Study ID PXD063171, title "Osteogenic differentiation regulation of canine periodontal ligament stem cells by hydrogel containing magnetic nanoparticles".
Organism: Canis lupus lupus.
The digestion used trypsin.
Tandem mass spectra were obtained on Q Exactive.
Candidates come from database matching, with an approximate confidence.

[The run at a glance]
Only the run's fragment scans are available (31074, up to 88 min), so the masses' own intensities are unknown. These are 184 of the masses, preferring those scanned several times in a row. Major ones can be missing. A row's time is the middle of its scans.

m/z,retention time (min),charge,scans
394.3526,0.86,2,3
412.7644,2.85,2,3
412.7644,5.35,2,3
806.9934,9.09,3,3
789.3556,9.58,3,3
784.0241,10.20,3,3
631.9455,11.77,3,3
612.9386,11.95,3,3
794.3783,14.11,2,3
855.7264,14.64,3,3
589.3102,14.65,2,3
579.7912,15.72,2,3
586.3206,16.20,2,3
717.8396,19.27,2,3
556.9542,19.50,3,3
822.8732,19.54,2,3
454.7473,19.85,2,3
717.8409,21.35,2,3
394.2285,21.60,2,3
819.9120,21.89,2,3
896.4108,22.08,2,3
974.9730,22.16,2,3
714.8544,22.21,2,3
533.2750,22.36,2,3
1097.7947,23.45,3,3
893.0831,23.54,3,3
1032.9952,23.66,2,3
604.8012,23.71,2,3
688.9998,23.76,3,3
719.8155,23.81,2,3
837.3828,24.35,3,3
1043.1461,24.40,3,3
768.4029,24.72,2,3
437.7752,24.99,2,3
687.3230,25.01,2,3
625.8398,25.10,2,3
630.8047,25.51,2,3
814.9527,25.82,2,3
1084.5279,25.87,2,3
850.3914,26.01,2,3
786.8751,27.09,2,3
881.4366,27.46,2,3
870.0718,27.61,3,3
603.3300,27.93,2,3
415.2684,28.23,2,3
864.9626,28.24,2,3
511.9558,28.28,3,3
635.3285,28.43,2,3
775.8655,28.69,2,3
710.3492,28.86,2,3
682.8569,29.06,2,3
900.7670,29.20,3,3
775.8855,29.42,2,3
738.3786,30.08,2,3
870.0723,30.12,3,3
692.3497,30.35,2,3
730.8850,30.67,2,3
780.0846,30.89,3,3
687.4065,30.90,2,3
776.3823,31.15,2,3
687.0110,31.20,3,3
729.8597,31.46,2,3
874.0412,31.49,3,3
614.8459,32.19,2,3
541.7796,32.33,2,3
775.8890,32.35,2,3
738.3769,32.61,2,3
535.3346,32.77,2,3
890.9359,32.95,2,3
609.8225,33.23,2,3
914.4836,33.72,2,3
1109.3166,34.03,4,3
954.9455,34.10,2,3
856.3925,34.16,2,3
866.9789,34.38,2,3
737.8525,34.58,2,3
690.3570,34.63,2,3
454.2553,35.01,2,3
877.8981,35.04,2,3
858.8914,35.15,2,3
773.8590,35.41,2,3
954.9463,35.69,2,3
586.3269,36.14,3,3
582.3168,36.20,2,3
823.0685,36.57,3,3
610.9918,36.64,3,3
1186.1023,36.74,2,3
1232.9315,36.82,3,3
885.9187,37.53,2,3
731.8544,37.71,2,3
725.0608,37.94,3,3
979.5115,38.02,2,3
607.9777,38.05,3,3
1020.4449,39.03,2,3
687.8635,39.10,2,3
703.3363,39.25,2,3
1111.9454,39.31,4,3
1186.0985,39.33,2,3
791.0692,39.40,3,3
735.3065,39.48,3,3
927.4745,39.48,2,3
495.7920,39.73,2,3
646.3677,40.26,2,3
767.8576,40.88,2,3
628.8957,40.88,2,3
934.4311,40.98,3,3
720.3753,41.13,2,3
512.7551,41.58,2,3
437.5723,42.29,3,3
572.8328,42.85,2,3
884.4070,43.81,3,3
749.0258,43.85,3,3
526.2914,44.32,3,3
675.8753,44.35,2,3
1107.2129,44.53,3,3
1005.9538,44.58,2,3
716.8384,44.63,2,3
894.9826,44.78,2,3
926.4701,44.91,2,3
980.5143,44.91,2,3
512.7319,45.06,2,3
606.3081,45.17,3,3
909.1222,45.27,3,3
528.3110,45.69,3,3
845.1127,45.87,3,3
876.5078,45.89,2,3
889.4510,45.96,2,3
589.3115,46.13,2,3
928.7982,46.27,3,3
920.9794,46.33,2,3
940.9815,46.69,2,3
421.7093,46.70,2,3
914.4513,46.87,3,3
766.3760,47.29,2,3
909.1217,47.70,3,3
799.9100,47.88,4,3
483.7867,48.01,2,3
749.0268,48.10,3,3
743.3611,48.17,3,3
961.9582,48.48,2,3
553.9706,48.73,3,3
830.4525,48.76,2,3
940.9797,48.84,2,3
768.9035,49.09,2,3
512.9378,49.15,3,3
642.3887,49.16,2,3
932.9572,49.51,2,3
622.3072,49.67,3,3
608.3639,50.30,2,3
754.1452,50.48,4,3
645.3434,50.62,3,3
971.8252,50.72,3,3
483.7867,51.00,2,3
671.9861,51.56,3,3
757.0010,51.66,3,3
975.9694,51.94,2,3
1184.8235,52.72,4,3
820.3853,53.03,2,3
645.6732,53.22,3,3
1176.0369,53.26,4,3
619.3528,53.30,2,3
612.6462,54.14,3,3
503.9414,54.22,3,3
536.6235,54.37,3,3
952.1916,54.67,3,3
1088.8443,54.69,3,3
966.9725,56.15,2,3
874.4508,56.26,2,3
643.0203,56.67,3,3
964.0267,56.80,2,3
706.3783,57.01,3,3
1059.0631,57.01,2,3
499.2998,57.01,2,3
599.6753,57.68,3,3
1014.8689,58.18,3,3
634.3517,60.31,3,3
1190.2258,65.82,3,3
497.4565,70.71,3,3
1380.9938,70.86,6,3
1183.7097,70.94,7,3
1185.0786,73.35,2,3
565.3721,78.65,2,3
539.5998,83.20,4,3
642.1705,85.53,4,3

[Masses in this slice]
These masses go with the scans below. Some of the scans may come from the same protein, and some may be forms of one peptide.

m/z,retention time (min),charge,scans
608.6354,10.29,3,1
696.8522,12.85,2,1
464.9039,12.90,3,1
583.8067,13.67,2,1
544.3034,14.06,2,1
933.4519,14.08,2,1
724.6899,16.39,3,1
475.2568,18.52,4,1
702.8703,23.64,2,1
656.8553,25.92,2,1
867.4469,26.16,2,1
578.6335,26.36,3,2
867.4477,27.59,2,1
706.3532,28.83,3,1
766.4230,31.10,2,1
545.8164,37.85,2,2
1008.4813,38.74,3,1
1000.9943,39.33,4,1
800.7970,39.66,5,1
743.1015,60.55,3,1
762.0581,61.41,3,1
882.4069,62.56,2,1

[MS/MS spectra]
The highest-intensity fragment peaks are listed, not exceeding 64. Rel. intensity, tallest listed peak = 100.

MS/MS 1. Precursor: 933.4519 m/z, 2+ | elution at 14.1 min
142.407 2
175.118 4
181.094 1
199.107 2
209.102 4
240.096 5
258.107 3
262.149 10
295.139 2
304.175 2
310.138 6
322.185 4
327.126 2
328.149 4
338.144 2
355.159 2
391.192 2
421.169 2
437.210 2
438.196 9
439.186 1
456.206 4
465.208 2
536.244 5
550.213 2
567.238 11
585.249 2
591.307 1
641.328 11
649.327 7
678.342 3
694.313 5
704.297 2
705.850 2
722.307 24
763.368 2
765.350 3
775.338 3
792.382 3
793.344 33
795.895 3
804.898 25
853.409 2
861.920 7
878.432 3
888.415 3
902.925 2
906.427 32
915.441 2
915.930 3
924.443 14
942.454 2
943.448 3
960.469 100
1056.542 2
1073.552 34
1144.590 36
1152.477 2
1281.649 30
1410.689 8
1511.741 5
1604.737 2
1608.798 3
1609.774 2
Assigned peaks: y1 +R (175.12), y2 +S (262.15), y3 +E (391.19), y5 +TV (591.31), y6 +S (678.34), y7 +N (792.38), y9 +PA (960.47), y10 +L (1073.55), y11 +A (1144.59), y12 +H (1281.65), y12++ (641.33), y13 +E (1410.69), y13++ (705.85), y14 +T (1511.74), y15 +P (1608.80), y15++ (804.90), y16++ +N (861.92), b2 +(ac)-TN (258.11), b3 +P (355.16), b4 +T (456.21), b5 +E (585.25), b6 +H (722.31), b7 +A (793.34), b8 +L (906.43), b15 (1604.74), y9-H2O (942.45), y9-NH3 (943.45), y15-H2O++ (795.90), y16-NH3++ (853.41), b2-H2O (240.10), b4-H2O (438.20), b5-H2O (567.24), b6-H2O (704.30), b7-H2O (775.34), b8-H2O (888.42), a6 (694.31), a7 (765.35), a8 (878.43), precursor-H2O++ (924.44), PT-H2O internal (181.09), PT internal (199.11), HA internal (209.10), PTE-H2O internal (310.14), HAL internal (322.19), PTE internal (328.15), EHA internal (338.14), PTEH internal (465.21), PTEHA internal (536.24), PTEHAL internal (649.33)
ID: (ac)-TNPTEHALPANSTVESR (99%)
Source protein: Calcium-transporting ATPase (ATP2B4, A0A8C0SG94)

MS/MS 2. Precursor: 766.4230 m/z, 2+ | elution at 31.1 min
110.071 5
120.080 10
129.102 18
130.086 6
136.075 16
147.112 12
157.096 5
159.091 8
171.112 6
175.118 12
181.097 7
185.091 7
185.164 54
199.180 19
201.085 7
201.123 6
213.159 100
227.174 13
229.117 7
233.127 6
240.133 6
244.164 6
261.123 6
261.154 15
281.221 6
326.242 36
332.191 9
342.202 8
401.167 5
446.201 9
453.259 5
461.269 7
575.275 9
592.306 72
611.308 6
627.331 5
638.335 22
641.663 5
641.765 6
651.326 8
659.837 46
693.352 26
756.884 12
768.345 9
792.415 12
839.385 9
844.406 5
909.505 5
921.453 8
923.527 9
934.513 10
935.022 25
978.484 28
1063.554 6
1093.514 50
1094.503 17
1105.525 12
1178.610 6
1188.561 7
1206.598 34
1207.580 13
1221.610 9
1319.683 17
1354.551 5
Assigned peaks: y1 +K (147.11), y2 +N (261.15), y3 +A (332.19), y5 +PY (592.31), y6 +T (693.35), y7 +V (792.42), y8 +E (921.45), y9 +G (978.48), y10 +D (1093.51), y11 +L (1206.60), y12 +L (1319.68), b2 +VL (213.16), b3 +L (326.24), y1-H2O (129.10), y1-NH3 (130.09), y5-NH3 (575.28), a2 (185.16), LL-CO internal (199.18), VT internal (201.12), LL internal (227.17), LD internal (229.12), PY-CO internal (233.13), PY internal (261.12), LLD internal (342.20), DGEV internal (401.17), PYAN internal (446.20), imm. Y (136.08)
ID: VLLLDGEVTPYANK (99%)
Source protein: Calcium-transporting ATPase (ATP2B4, A0A8C0SG94)

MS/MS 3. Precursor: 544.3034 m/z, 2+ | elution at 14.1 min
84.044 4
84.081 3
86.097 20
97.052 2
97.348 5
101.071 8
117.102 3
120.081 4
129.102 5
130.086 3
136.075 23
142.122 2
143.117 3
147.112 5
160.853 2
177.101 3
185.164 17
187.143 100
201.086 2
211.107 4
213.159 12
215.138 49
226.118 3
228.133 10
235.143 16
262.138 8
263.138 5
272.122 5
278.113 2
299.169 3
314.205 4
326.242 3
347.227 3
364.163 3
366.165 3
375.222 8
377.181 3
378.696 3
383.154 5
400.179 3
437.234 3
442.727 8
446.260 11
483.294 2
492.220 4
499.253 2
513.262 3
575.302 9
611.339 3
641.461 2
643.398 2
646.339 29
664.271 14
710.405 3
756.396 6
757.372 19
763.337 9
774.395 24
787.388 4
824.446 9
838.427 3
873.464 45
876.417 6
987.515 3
Assigned peaks: y1 +K (147.11), y2 +D (262.14), y3 +L (375.22), y4 +A (446.26), y5 +E (575.30), y6 +A (646.34), y7 +Q (774.40), y8 +V (873.46), y8++ (437.23), b2 +TL (215.14), b3 +V (314.21), y1-H2O (129.10), y1-NH3 (130.09), y7-NH3 (757.37), y7-H2O++ (378.70), a2 (187.14), LV-CO internal (185.16), AE internal (201.09), LV internal (213.16), VQ internal (228.13), AEA internal (272.12), VQA internal (299.17), QAEA internal (400.18), imm. E-H2O (84.04), imm. K-NH3 (84.08), imm. L/I (86.10), imm. Q (101.07)
ID: TLVQAEALDK (99%)
Source protein: Adenylate kinase 4, mitochondrial (AK4, A0A8C0M9K4)

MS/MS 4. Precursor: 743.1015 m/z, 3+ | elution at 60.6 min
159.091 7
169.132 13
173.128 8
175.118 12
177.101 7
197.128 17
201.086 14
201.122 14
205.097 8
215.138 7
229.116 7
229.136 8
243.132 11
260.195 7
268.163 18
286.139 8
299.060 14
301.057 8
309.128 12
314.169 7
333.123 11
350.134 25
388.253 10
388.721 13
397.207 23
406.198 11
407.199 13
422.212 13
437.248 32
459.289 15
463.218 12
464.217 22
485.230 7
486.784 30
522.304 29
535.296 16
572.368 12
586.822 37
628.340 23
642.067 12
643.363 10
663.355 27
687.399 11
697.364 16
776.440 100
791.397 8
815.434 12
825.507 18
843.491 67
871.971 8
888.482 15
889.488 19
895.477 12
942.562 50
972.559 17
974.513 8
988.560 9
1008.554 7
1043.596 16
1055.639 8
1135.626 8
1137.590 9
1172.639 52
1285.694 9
Assigned peaks: y2 +IK (260.20), y3 +Q (388.25), y4 +A (459.29), y5 +I (572.37), y6 +D (687.40), y8 +VG (843.49), y9 +V (942.56), y10 +I (1055.64), b3 +NGH (309.13), b4 +I (422.21), b5 +I (535.30), b6 +Q (663.36), b7 +L (776.44), b7++ (388.72), b8++ +P (437.25), b9 +V (972.56), b9++ (486.78), b10 +A (1043.60), b10++ (522.30), b11 +E (1172.64), b11++ (586.82), b12++ +I (643.36), PV-CO internal (169.13), PV internal (197.13), AE internal (201.09), DI-CO internal (201.12), EI-CO internal (215.14), DI internal (229.12), EI internal (243.13), PVA internal (268.16), GDI internal (286.14), AEI internal (314.17), PVAE internal (397.21)
ID: NGHIIQLPVAEIVVGDIAQIK (99%)
Source protein: Calcium-transporting ATPase (ATP2B4, A0A8C0SG94)

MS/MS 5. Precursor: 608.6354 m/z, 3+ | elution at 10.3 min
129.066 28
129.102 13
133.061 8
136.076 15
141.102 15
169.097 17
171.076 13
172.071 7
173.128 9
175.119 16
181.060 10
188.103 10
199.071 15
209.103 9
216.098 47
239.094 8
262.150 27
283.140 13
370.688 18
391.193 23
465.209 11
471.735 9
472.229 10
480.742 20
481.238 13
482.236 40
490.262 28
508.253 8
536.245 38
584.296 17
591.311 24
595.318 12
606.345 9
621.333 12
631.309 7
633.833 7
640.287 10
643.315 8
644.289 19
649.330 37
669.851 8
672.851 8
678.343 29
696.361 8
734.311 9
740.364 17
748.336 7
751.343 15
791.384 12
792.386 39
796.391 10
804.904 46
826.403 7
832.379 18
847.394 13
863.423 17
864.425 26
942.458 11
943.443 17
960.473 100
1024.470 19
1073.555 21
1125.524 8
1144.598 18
Relative to scan 1, the neutral mass is about 42.00 Da lighter. Shared peaks include that scan's y3, y5, y6, y7, y9, y10, y11 and y15++. Moved by the same mass: that scan's b2 to 216.10, b7 to 751.34, b8 to 864.43.
Assigned peaks: y1 +R (175.12), y2 +S (262.15), y3 +E (391.19), y4 +V (490.26), y5 +T (591.31), y6 +S (678.34), y7 +N (792.39), y8 +A (863.42), y9 +P (960.47), y9++ (480.74), y10 +L (1073.56), y11 +A (1144.60), y15++ (804.90), b2 +TN (216.10), b7 (751.34), b8 +L (864.43), b9++ +P (481.24), y9-H2O (942.46), y9-NH3 (943.44), y9-H2O++ (471.74), y15-NH3++ (796.39), b2-NH3 (199.07), b7-NH3 (734.31), b8-NH3 (847.39), a2 (188.10), PA-CO internal (141.10), PA internal (169.10), HA internal (209.10), PAN internal (283.14), PTEH internal (465.21), PTEHA internal (536.25), PTEHAL internal (649.33)
ID: TNPTEHALPANSTVESR (99%)
Source protein: Calcium-transporting ATPase (ATP2B4, A0A8C0SG94)

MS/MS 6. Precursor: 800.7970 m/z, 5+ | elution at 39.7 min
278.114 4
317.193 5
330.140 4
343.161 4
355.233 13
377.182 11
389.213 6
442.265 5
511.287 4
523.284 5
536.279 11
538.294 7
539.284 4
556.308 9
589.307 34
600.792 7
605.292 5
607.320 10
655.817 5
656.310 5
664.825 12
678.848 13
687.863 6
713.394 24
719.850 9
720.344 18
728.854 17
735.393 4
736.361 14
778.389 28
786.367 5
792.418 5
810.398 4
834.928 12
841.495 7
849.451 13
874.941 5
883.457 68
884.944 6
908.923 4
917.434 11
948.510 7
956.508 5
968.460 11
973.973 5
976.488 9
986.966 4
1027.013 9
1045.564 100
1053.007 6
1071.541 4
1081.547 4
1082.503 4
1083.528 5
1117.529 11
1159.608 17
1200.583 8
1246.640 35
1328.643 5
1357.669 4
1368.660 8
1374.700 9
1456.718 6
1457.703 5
Assigned peaks: y3 +AAR (317.19), y7 (713.39), y8 +K (841.50), y9 +D (956.51), y10 +D (1071.54), y10++ (536.28), y11 +E (1200.58), y11++ (600.79), y12 +Q (1328.64), y12++ (664.83), y13++ +Q (728.85), y14++ +V (778.39), y15++ +L (834.93), y16++ +P (883.46), y16+++ (589.31), y18++ +GE (976.49), y19++ +T (1027.01), b3 +VYN (377.18), b5 +LD (605.29), b16++ (917.43), b17++ +I (973.97), b19++ +TG (1053.01), b20++ +E (1117.53), y12-H2O++ (655.82), y12-NH3++ (656.31), y13-H2O++ (719.85), y13-NH3++ (720.34), y16-NH3++ (874.94), b16-NH3++ (908.92), YN internal (278.11), NLD internal (343.16), PEAVAA internal (539.28)
ID: VYNLDFNPPHVHGIDDITGEPLVQQEDDKPEAVAAR with an M+1 precursor (90%)
Source protein: Adenylate kinase 4, mitochondrial (AK4, A0A8C0M9K4)

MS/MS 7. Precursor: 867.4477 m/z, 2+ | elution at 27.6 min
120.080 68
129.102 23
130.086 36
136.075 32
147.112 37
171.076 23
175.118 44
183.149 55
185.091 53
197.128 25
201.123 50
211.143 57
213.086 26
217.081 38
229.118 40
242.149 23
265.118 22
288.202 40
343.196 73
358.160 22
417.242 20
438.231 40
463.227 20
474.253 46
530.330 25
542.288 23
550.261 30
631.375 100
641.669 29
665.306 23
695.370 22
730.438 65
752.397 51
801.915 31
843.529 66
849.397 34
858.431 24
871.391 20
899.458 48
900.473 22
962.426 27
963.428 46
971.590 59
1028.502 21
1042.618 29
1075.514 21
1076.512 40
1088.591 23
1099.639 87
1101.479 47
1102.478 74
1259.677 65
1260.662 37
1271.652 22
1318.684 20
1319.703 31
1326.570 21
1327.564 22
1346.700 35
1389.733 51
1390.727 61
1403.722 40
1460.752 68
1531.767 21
Assigned peaks: y1 +R (175.12), y2 +L (288.20), y3 +E (417.24), y4 +L (530.33), y5 +T (631.38), y6 +V (730.44), y7 +L (843.53), y8 +Q (971.59), y9 +A (1042.62), y10 +G (1099.64), y11 +C(cam) (1259.68), y12 +S (1346.70), y13 +G (1403.72), y14 +G (1460.75), y15 +A (1531.77), b2-H2O (185.09), precursor-H2O++ (858.43)
ID: TTAGGSC(cam)GAQLVTLELR (99%)
Source protein: Lysosome-associated membrane glycoprotein 1 (LAMP1, A0A8C0S792)

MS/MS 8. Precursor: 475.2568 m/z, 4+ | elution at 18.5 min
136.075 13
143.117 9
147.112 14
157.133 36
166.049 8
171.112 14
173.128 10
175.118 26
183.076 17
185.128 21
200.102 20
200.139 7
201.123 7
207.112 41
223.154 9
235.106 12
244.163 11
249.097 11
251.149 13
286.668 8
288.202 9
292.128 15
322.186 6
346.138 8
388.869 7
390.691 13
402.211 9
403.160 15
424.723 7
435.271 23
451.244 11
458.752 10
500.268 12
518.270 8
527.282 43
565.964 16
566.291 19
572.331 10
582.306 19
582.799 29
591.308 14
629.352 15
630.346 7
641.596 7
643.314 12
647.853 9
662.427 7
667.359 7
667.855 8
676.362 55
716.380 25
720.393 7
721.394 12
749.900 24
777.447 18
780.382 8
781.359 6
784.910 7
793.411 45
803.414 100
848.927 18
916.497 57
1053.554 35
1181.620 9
Assigned peaks: y1 +R (175.12), y2 +L (288.20), y3 +F (435.27), y4 +H (572.33), y4++ (286.67), y5 +G (629.35), y6 +S (716.38), y7 +S (803.41), y7++ (402.21), y8 +L (916.50), y8++ (458.75), y9 +H (1053.55), y9++ (527.28), y10 +Q (1181.62), y10++ (591.31), y11++ +L (647.85), y12++ +G (676.36), y12+++ (451.24), y13++ +F (749.90), y13+++ (500.27), y14++ +S (793.41), b2 +IA (185.13), y10-H2O++ (582.31), y10-NH3++ (582.80), y12-H2O++ (667.36), y12-NH3++ (667.86), y15-NH3++ (848.93), a2 (157.13), GL-CO internal (143.12), GL internal (171.11), LS-CO internal (173.13), AQ internal (200.10), LS internal (201.12), SF-CO internal (207.11), HL-CO internal (223.15), SF internal (235.11), HL internal (251.15), SFG internal (292.13)
ID: IAQSFGLQHLSSGHFLR (99%)
Source protein: Adenylate kinase 4, mitochondrial (AK4, A0A8C0M9K4)

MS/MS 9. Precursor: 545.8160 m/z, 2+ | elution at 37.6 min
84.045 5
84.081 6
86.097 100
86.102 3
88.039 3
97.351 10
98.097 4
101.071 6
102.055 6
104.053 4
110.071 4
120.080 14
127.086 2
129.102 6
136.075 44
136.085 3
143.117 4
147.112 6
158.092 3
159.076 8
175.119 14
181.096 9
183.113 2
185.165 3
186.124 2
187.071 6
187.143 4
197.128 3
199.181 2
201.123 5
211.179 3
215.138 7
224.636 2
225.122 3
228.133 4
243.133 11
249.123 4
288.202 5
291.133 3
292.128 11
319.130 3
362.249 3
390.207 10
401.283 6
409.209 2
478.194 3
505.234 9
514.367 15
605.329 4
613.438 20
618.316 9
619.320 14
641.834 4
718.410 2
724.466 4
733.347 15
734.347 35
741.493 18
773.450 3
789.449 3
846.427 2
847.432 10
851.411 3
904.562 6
Assigned peaks: y1 +R (175.12), y2 +L (288.20), y3 +L (401.28), y4 +L (514.37), y5 +V (613.44), y6 +Q (741.49), y7 +Y (904.56), b2 +DA (187.07), b4 +YQ (478.19), y1-NH3 (158.09), y6-NH3 (724.47), a1 (88.04), a2 (159.08), QV internal (228.13), YQ internal (292.13), imm. Q-NH3 (84.05), imm. L/I (86.10), imm. Q (101.07), imm. Y (136.08)
ID: DAYQVLLLR (99%)
Source protein: Zinc transporter (SLC30A5, A0A8C0M317)

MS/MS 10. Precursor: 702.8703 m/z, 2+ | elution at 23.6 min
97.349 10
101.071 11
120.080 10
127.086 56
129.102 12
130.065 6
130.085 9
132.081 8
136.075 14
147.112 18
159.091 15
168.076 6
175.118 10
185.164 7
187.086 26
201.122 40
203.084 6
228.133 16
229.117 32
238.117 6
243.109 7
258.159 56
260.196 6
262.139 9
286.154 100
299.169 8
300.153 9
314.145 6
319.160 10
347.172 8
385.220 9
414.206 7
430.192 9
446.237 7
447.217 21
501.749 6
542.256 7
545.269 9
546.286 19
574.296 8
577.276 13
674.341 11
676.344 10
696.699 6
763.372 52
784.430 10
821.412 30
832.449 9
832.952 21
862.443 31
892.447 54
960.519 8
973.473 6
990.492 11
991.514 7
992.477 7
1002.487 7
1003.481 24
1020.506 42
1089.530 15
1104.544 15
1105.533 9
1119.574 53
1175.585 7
Assigned peaks: y1 +K (147.11), y2 +D (262.14), y3 +G (319.16), y4 +Q (447.22), y5 +V (546.29), y6 +Q (674.34), y7 +F (821.41), y8 +A (892.45), y9 +Q (1020.51), y10 +V (1119.57), b2 +VW (286.15), b3 +V (385.22), y1-H2O (129.10), y1-NH3 (130.09), y4-NH3 (430.19), y9-H2O (1002.49), y9-NH3 (1003.48), y9-H2O++ (501.75), a2 (258.16), VQ internal (228.13), VQA internal (299.17), QAF internal (347.17), VQAF internal (446.24), imm. Q (101.07), imm. F (120.08), imm. W (159.09)
ID: VWVQAFQVQGDK (99%)
Source protein: Lysosome-associated membrane glycoprotein 1 (LAMP1, A0A8C0S792)

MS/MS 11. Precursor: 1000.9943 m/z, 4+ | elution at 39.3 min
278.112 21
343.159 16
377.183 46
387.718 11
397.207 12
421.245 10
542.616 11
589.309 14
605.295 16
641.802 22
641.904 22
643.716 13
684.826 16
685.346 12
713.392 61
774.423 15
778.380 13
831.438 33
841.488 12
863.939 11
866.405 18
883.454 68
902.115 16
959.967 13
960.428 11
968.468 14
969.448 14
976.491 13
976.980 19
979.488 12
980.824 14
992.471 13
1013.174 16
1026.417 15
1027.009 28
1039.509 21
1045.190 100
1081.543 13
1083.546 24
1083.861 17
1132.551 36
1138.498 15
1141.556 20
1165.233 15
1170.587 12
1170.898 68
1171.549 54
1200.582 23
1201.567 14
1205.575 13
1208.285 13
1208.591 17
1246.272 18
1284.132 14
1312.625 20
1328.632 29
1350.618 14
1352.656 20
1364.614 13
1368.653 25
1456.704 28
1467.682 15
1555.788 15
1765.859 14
Assigned peaks: y7 (713.39), y8 +K (841.49), y8++ (421.25), y11 +EDD (1200.58), y12 +Q (1328.63), y13 +Q (1456.70), y14 +V (1555.79), y14++ (778.38), y16++ +PL (883.45), y16+++ (589.31), y18++ +GE (976.49), y19++ +T (1027.01), y20++ +I (1083.55), y29+++ (1045.19), y32+++ +DFN (1170.59), y33+++ +L (1208.29), y34+++ +N (1246.27), b3 +VYN (377.18), b5 +LD (605.30), b7 +FN (866.41), b31+++ (1171.55), y21-NH3++ (1132.55), YN internal (278.11), NLD internal (343.16), GEPL internal (397.21)
ID: VYNLDFNPPHVHGIDDITGEPLVQQEDDKPEAVAAR with an M+2 precursor (90%)
Source protein: Adenylate kinase 4, mitochondrial (AK4, A0A8C0M9K4)

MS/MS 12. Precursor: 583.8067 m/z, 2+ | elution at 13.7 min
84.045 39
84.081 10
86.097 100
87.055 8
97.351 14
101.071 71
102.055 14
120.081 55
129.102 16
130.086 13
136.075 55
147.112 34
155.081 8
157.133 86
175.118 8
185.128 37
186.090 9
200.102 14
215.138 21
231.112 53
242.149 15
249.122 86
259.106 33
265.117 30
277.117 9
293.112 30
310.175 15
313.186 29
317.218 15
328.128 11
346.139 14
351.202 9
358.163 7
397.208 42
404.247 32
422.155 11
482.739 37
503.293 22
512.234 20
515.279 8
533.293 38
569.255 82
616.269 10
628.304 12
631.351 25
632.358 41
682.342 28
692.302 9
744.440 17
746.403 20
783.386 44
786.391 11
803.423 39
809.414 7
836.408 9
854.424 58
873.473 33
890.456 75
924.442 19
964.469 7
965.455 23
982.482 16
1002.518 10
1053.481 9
Assigned peaks: y1 +K (147.11), y2 +Y (310.18), y3 +S (397.21), y4 +N(deam) (512.23), y5 +G (569.26), y6 +I (682.34), y7 +T (783.39), y8 +A (854.42), y9 +Q (982.48), b2 +AL (185.13), b3 +Q (313.19), y1-H2O (129.10), y1-NH3 (130.09), y8-H2O (836.41), y9-H2O (964.47), y9-NH3 (965.46), y9-H2O++ (482.74), a2 (157.13), QA internal (200.10), TI internal (215.14), LQ internal (242.15), imm. Q-NH3 (84.05), imm. K-NH3 (84.08), imm. L/I (86.10), imm. Q (101.07), imm. Y (136.08)
ID: ALQATIGN(deam)SYK (99%)
Source protein: Lysosome-associated membrane glycoprotein 1 (LAMP1, A0A8C0S792)

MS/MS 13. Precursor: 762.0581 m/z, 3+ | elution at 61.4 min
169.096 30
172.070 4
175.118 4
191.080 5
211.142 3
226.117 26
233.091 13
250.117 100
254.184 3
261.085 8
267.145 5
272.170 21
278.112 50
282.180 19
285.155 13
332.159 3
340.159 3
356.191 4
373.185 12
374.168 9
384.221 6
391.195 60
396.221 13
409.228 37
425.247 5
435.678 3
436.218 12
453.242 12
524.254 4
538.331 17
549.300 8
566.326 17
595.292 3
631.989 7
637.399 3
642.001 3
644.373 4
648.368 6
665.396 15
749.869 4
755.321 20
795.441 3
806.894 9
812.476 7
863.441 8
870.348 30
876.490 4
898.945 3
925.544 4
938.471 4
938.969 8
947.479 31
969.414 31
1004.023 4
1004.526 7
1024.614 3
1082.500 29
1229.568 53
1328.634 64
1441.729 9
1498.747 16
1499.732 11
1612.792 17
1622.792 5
Assigned peaks: y1 +R (175.12), y2 +P (272.17), y3 +H (409.23), y4 +D (524.25), y5 +A (595.29), y6 +C(cam) (755.32), y7 +D (870.35), y7++ (435.68), y8 +V (969.41), y9 +L (1082.50), y10 +F (1229.57), y11 +V (1328.63), y12 +I (1441.73), y13 +G (1498.75), y13++ (749.87), y14 +N (1612.79), y14++ (806.89), y15++ +I (863.44), y17++ +PA (947.48), y17+++ (631.99), y18++ +L (1004.02), b2 +NY (278.11), b3 +L (391.20), y17-H2O++ (938.47), y17-NH3++ (938.97), b2-NH3 (261.09), b3-H2O (373.19), b3-NH3 (374.17), a2 (250.12), PA internal (169.10), NG internal (172.07), LP internal (211.14), LPA internal (282.18), ING internal (285.16), AING internal (356.19), NGIV internal (384.22), PAIN internal (396.22), PAING internal (453.24), PAINGI internal (566.33), y18++ iso1 (1004.53)
ID: NYLPAINGIVFLVDC(cam)ADHPR (99%)
Source protein: small monomeric GTPase (SAR1A, A0A8C0RJW3)

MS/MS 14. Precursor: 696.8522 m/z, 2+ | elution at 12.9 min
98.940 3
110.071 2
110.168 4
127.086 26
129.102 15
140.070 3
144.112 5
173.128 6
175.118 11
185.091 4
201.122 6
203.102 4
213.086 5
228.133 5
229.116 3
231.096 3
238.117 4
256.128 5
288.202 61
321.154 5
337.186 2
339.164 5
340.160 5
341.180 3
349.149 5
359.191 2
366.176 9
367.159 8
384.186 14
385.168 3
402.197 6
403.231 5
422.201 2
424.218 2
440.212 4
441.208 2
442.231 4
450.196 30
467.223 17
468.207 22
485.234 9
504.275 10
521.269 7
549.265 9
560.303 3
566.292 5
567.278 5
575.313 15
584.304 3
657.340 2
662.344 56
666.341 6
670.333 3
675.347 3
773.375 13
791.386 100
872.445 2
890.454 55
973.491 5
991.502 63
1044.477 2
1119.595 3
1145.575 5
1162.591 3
Assigned peaks: y1 +R (175.12), y2 +I (288.20), y3 +D (403.23), y4 +T (504.28), y5 +A (575.31), y6 +S (662.34), y7 +E (791.39), y8 +V (890.45), y9 +T (991.50), y10 +K(carb) (1162.59), b2 +ET (231.10), b3 +K(carb) (402.20), y7-H2O (773.38), y8-H2O (872.45), y9-H2O (973.49), y10-NH3 (1145.58), b2-H2O (213.09), b3-H2O (384.19), b3-NH3 (385.17), b4-H2O (485.23), b5-H2O (584.30), a2 (203.10), TV-CO internal (173.13), TV internal (201.12), VE internal (229.12)
ID: ETK(carb)TVESATDIR (90%)
Source protein: Lysosome-associated membrane glycoprotein 1 (LAMP1, A0A8C0S792)

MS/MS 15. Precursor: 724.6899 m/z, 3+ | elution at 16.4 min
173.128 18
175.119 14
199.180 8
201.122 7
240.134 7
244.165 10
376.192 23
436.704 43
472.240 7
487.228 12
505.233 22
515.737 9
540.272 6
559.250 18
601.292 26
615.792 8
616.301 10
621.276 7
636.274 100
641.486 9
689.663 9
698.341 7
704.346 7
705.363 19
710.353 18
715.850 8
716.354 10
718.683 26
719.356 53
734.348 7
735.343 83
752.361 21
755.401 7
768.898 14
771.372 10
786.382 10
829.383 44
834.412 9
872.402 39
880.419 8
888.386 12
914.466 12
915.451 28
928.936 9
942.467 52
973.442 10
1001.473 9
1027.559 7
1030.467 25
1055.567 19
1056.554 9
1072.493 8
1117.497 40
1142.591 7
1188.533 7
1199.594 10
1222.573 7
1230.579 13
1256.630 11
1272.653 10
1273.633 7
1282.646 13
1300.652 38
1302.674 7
Assigned peaks: y1 +R (175.12), y4 +GSG (376.19), y5 +E (505.23), y6 +M (636.27), y7 +V (735.34), y8 +H (872.40), y8++ (436.70), y9 +T (973.44), y9++ (487.23), y10 +G (1030.47), y10++ (515.74), y11 +S (1117.50), y11++ (559.25), y12 +L (1230.58), y12++ (615.79), y15++ +PML (786.38), b2 +SL (201.12), b5 +ERD (601.29), b6 +P (698.34), b7 +M (829.38), b8 +L (942.47), b10 +LS (1142.59), b11 +G (1199.59), b12 +T (1300.65), b13++ +H (719.36), b14++ +V (768.90), b15++ +M (834.41), b12-H2O (1282.65), b13-H2O++ (710.35), a2 (173.13), a8 (914.47), a12 (1272.65), precursor-H2O+++ (718.68)
ID: SLERDPMLLSGTHVMEGSGR (99%)
Source protein: Calcium-transporting ATPase (ATP2B4, A0A8C0SG94)

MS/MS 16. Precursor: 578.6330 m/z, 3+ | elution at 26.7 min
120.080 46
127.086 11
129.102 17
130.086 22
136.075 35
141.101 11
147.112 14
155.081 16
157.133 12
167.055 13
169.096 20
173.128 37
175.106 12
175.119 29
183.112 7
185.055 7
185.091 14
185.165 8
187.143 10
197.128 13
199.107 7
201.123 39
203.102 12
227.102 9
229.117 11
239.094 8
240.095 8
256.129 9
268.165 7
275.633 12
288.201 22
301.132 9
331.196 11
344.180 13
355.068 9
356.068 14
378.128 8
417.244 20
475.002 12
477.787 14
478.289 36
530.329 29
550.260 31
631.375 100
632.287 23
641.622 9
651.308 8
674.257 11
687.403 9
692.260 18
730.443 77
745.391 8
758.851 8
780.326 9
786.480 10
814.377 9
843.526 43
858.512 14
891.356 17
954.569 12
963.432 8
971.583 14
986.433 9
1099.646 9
The same neutral mass as scan 7, in a different charge state. Recurring here: that scan's y2, y3, y4, y5, y6, y7, y8 and y10.
Assigned peaks: y1 +R (175.12), y2 +L (288.20), y3 +E (417.24), y4 +L (530.33), y5 +T (631.38), y6 +V (730.44), y7 +L (843.53), y8 +Q (971.58), y10 +GA (1099.65), b2 +TT (203.10), b8 (692.26), b10 +AQ (891.36), y8-NH3 (954.57), y8-NH3++ (477.79), b2-H2O (185.09), b3-H2O (256.13), b8-H2O (674.26), b11-H2O (986.43), a2 (175.11), VT-CO internal (173.13), VT-H2O internal (183.11), VT internal (201.12), TLE internal (344.18)
ID: TTAGGSC(cam)GAQLVTLELR (99%)
Source protein: Lysosome-associated membrane glycoprotein 1 (LAMP1, A0A8C0S792)

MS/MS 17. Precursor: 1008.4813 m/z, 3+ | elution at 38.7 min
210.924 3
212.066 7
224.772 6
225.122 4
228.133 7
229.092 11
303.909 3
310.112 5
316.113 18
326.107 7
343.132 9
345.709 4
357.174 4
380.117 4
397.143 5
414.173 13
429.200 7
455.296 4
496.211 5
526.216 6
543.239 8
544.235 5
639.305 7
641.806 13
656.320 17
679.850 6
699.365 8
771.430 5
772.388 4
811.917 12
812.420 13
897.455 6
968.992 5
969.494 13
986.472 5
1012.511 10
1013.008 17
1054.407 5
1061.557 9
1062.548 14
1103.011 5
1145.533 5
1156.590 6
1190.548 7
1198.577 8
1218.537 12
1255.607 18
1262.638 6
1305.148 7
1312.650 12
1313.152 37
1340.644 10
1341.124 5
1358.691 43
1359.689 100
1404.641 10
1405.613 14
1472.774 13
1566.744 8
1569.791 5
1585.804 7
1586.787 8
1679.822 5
Assigned peaks: y7 (772.39), y15 (1566.74), y16 +I (1679.82), y23++ (1255.61), y24++ +V (1305.15), y25++ +A (1340.64), b2 +NN (229.09), b3 +N (343.13), b4 +A (414.17), b2-NH3 (212.07), b3-NH3 (326.11), b4-NH3 (397.14), b5-NH3 (496.21)
ID: NNNAVDC(cam)SQVQIIASHSDSPLHSLETSV with an M+1 precursor (90%)
Source protein: Calcium-transporting ATPase (ATP2B4, A0A8C0SG94)

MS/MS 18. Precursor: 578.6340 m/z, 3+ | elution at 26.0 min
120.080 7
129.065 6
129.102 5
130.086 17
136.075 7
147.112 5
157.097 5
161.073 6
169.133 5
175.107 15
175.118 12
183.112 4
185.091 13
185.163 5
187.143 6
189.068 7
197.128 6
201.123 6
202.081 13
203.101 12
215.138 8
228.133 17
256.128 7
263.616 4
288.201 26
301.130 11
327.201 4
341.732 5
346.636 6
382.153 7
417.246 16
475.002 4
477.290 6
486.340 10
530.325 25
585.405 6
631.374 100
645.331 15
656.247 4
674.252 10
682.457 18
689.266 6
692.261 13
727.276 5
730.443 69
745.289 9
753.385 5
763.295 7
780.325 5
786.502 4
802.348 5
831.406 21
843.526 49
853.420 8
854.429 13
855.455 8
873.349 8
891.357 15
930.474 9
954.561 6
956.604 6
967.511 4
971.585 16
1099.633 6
The same neutral mass as scan 7, at another charge, but 2 min earlier. Shared peaks include that scan's y2, y3, y4, y5, y6, y7, y8 and y10.
Assigned peaks: y1 +R (175.12), y2 +L (288.20), y3 +E (417.25), y4 +L (530.33), y5 +T (631.37), y6 +V (730.44), y7 +L (843.53), y8 +Q (971.59), y10 +GA (1099.63), b2 +TT (203.10), b8 (692.26), b9 +A (763.30), b10 +Q (891.36), y8-NH3 (954.56), y8-H2O++ (477.29), b2-H2O (185.09), b3-H2O (256.13), b8-H2O (674.25), b9-H2O (745.29), b10-H2O (873.35), a2 (175.11), AG internal (129.07), VT-H2O internal (183.11), TL-CO internal (187.14), TL-H2O internal (197.13), VT internal (201.12), GGS internal (202.08), TL internal (215.14)
ID: TTAGGSC(cam)GAQLVTLELR (99%)
Source protein: Lysosome-associated membrane glycoprotein 1 (LAMP1, A0A8C0S792)

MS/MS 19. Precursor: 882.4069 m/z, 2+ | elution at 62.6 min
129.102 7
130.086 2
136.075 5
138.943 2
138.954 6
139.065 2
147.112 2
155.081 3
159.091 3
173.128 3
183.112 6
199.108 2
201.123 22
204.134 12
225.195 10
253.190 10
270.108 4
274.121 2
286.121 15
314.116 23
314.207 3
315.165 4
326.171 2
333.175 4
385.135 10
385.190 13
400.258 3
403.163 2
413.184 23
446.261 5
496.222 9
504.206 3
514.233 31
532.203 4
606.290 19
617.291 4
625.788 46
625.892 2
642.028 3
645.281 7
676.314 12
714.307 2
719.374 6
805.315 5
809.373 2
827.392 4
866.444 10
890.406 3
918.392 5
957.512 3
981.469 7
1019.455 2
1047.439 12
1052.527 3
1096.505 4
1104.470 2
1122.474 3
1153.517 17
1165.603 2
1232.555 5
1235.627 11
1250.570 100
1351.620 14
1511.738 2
Assigned peaks: y1 +K (147.11), y2 +G (204.13), y3 +E (333.18), y4 +L (446.26), y5 +C(cam) (606.29), y6 +L (719.37), y7 +F (866.44), y8 +D (981.47), y9 +D (1096.51), y10 +G (1153.52), y11 +P (1250.57), y11++ (625.79), y12 +T (1351.62), y12++ (676.31), b3 +C(pyrocam)GI (314.12), b4 +V (413.18), b5 +T (514.23), y1-H2O (129.10), y1-NH3 (130.09), y3-H2O (315.17), y11-H2O (1232.56), b5-H2O (496.22), a3 (286.12), a4 (385.19), PG internal (155.08), VT-CO internal (173.13), VT-H2O internal (183.11), TP internal (199.11), VT internal (201.12), PGD internal (270.11), LC(cam) internal (274.12), IVT internal (314.21), PGDD internal (385.14), C(cam)LE internal (403.16), PGDDF internal (532.20)
ID: C(pyrocam)GIVTPGDDFLC(cam)LEGK (70%)
Source protein: Calcium-transporting ATPase (ATP2B4, A0A8C0SG94), if the peptide is right

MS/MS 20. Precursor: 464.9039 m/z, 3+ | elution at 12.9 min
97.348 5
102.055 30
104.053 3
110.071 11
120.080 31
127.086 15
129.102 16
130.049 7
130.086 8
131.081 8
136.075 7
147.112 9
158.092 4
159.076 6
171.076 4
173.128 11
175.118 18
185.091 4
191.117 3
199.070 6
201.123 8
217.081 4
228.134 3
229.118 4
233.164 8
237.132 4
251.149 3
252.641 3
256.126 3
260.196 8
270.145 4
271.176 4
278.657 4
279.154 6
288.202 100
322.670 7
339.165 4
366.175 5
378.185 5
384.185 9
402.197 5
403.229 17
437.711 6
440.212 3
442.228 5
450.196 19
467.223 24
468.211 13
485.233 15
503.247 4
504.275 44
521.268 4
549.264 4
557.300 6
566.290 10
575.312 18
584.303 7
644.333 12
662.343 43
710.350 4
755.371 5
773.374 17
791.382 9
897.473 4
Same neutral mass as scan 14, in a different charge state and at about the same time. Shared peaks include that scan's b3, y1, y2, y3, y4, y5, y6 and y7.
Assigned peaks: y1 +R (175.12), y2 +I (288.20), y3 +D (403.23), y4 +T (504.28), y4++ (252.64), y5 +A (575.31), y6 +S (662.34), y7 +E (791.38), b3 +ETK(carb) (402.20), b4 +T (503.25), y1-NH3 (158.09), y2-NH3 (271.18), y5-H2O (557.30), y5-H2O++ (279.15), y6-H2O (644.33), y6-H2O++ (322.67), y7-H2O (773.37), b3-H2O (384.19), b4-H2O (485.23), b5-H2O (584.30), a1 (102.06), SA-CO internal (131.08), SA internal (159.08), TV-CO internal (173.13), ES-H2O internal (199.07), TV internal (201.12), ES internal (217.08), VE internal (229.12)
ID: ETK(carb)TVESATDIR (80%) / (carb)-ETKTVESATDIR (10%)
Source protein: Lysosome-associated membrane glycoprotein 1 (LAMP1, A0A8C0S792)

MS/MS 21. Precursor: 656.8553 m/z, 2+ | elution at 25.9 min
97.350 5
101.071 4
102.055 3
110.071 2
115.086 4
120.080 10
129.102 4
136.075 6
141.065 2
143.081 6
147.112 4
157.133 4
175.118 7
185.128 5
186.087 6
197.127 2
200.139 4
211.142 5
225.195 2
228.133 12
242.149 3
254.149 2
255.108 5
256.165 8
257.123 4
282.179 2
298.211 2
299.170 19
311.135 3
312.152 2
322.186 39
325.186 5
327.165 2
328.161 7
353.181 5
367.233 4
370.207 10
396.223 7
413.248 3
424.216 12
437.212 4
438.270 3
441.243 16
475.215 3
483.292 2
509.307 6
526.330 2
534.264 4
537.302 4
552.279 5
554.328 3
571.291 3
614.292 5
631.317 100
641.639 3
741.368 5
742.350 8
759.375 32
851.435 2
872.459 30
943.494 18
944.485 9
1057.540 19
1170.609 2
Assigned peaks: y1 +R (175.12), y2 +F (322.19), y3 +D (437.21), y4 +P (534.26), y5 +P (631.32), y6 +Q (759.38), y7 +L (872.46), y8 +A (943.49), y9 +N (1057.54), b2 +AA (143.08), b3 +L (256.17), b4 +N (370.21), b5 +A (441.24), b6 +L (554.33), y5-NH3 (614.29), y6-H2O (741.37), y6-NH3 (742.35), b4-NH3 (353.18), b5-NH3 (424.22), b6-NH3 (537.30), a2 (115.09), a5 (413.25), a6 (526.33), AL-CO internal (157.13), AL internal (185.13), NA internal (186.09), LN-CO internal (200.14), LN internal (228.13), LQ internal (242.15), ALN internal (299.17), imm. Q (101.07), imm. F (120.08)
ID: AALNALQPPDFR (99%)
Source protein: Vacuolar ATPase assembly factor VMA21 (VMA21, A0A8C0SL72)

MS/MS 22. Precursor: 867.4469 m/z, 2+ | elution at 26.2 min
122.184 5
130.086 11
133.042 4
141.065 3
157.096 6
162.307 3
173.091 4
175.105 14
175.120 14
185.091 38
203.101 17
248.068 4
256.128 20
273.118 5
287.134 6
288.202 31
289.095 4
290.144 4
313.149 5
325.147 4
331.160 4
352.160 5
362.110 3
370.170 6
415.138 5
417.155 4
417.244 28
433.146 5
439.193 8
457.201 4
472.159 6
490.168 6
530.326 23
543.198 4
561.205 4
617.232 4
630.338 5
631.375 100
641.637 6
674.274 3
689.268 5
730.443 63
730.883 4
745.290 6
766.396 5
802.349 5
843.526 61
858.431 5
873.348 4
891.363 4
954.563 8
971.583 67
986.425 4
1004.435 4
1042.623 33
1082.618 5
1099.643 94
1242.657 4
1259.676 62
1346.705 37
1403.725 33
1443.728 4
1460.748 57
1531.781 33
Same neutral mass as scan 18, in a different charge state and at about the same time. Shared peaks include scan 18's y2, y3, y4, y5, y6, y7, y8 and y10.
Assigned peaks: y1 +R (175.12), y2 +L (288.20), y3 +E (417.24), y4 +L (530.33), y5 +T (631.38), y6 +V (730.44), y7 +L (843.53), y8 +Q (971.58), y9 +A (1042.62), y10 +G (1099.64), y11 +C(cam) (1259.68), y11++ (630.34), y12 +S (1346.71), y13 +G (1403.73), y14 +G (1460.75), y14++ (730.88), y15 +A (1531.78), y15++ (766.40), b2 +TT (203.10), b4 +AG (331.16), b10 (891.36), b11 +L (1004.44), y8-NH3 (954.56), y10-NH3 (1082.62), y11-NH3 (1242.66), y14-NH3 (1443.73), b2-H2O (185.09), b3-H2O (256.13), b4-H2O (313.15), b5-H2O (370.17), b6-H2O (457.20), b7-H2O (617.23), b9-H2O (745.29), b10-H2O (873.35), b11-H2O (986.43), a2 (175.11), precursor-H2O++ (858.43), TA internal (173.09), SC(cam) internal (248.07), AGGS internal (273.12), TAGG internal (287.13), C(cam)GA internal (289.10), GGSC(cam) internal (362.11), C(cam)GAQ internal (417.16), imm. C(cam) (133.04)
ID: TTAGGSC(cam)GAQLVTLELR (99%)
Source protein: Lysosome-associated membrane glycoprotein 1 (LAMP1, A0A8C0S792)

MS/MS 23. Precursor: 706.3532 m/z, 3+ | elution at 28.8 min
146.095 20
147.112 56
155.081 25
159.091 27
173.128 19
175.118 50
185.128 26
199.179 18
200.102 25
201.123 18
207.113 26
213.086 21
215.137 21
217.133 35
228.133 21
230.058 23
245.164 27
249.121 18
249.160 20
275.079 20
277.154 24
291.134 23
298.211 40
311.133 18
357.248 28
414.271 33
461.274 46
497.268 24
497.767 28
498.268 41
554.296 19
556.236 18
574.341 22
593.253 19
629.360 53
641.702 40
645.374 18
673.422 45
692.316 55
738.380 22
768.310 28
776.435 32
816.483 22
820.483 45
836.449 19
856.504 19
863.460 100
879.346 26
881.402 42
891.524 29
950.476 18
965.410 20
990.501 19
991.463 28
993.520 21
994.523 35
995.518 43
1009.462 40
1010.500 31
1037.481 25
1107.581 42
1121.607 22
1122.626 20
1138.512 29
Assigned peaks: y1 +K (147.11), y3 +PL (357.25), y4 +G (414.27), y6 +SQ (629.36), y7 +F (776.44), y8 +S (863.46), y10 +PF (1107.58), y10++ (554.30), b3 +GAA (200.10), b10 (1009.46)
ID: GAALDVHESEPFSFSQGPLK with an M+1 precursor (90%)

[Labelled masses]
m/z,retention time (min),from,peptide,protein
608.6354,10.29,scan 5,TNPTEHALPANSTVESR,ATP2B4
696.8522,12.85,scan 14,ETK(carb)TVESATDIR,LAMP1
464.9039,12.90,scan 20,ETK(carb)TVESATDIR (site uncertain),LAMP1
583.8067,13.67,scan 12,ALQATIGN(deam)SYK,LAMP1
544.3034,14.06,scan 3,TLVQAEALDK,AK4
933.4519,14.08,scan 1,(ac)-TNPTEHALPANSTVESR,ATP2B4
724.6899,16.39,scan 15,SLERDPMLLSGTHVMEGSGR,ATP2B4
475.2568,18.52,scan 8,IAQSFGLQHLSSGHFLR,AK4
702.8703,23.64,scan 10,VWVQAFQVQGDK,LAMP1
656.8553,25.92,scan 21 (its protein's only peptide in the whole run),AALNALQPPDFR,VMA21 (rests on one peptide)
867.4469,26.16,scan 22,TTAGGSC(cam)GAQLVTLELR,LAMP1
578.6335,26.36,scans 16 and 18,TTAGGSC(cam)GAQLVTLELR,LAMP1
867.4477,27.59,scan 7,TTAGGSC(cam)GAQLVTLELR,LAMP1
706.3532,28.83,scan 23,GAALDVHESEPFSFSQGPLK with an M+1 precursor,-
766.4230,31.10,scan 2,VLLLDGEVTPYANK,ATP2B4
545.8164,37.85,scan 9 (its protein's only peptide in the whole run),DAYQVLLLR,SLC30A5 (rests on one peptide)
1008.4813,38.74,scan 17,NNNAVDC(cam)SQVQIIASHSDSPLHSLETSV with an M+1 precursor,ATP2B4
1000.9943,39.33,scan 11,VYNLDFNPPHVHGIDDITGEPLVQQEDDKPEAVAAR with an M+2 precursor,AK4
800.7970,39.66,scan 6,VYNLDFNPPHVHGIDDITGEPLVQQEDDKPEAVAAR with an M+1 precursor,AK4
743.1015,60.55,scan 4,NGHIIQLPVAEIVVGDIAQIK,ATP2B4
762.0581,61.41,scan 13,NYLPAINGIVFLVDC(cam)ADHPR,SAR1A
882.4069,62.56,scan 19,C(pyrocam)GIVTPGDDFLC(cam)LEGK (uncertain),"ATP2B4, if the peptide is right"

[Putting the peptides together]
- Scans 1, 2, 4, 5, 15 and 17: 5 peptides of Calcium-transporting ATPase (ATP2B4, A0A8C0SG94). These scans cover residues 2-18, 195-215, 249-268 and 1165-1206 of its 1206 residues. Scan 19 may belong here too.
- Scans 3, 6, 8 and 11: 3 peptides of Adenylate kinase 4, mitochondrial (AK4, A0A8C0M9K4). These scans cover residues 25-41, 93-102 and 135-170 of its 223 residues.
- Scans 7, 10, 12, 14, 16, 18, 20 and 22: 4 peptides of Lysosome-associated membrane glycoprotein 1 (LAMP1, A0A8C0S792). These scans cover residues 131-142, 259-275, 323-333 and 353-364 of its 413 residues.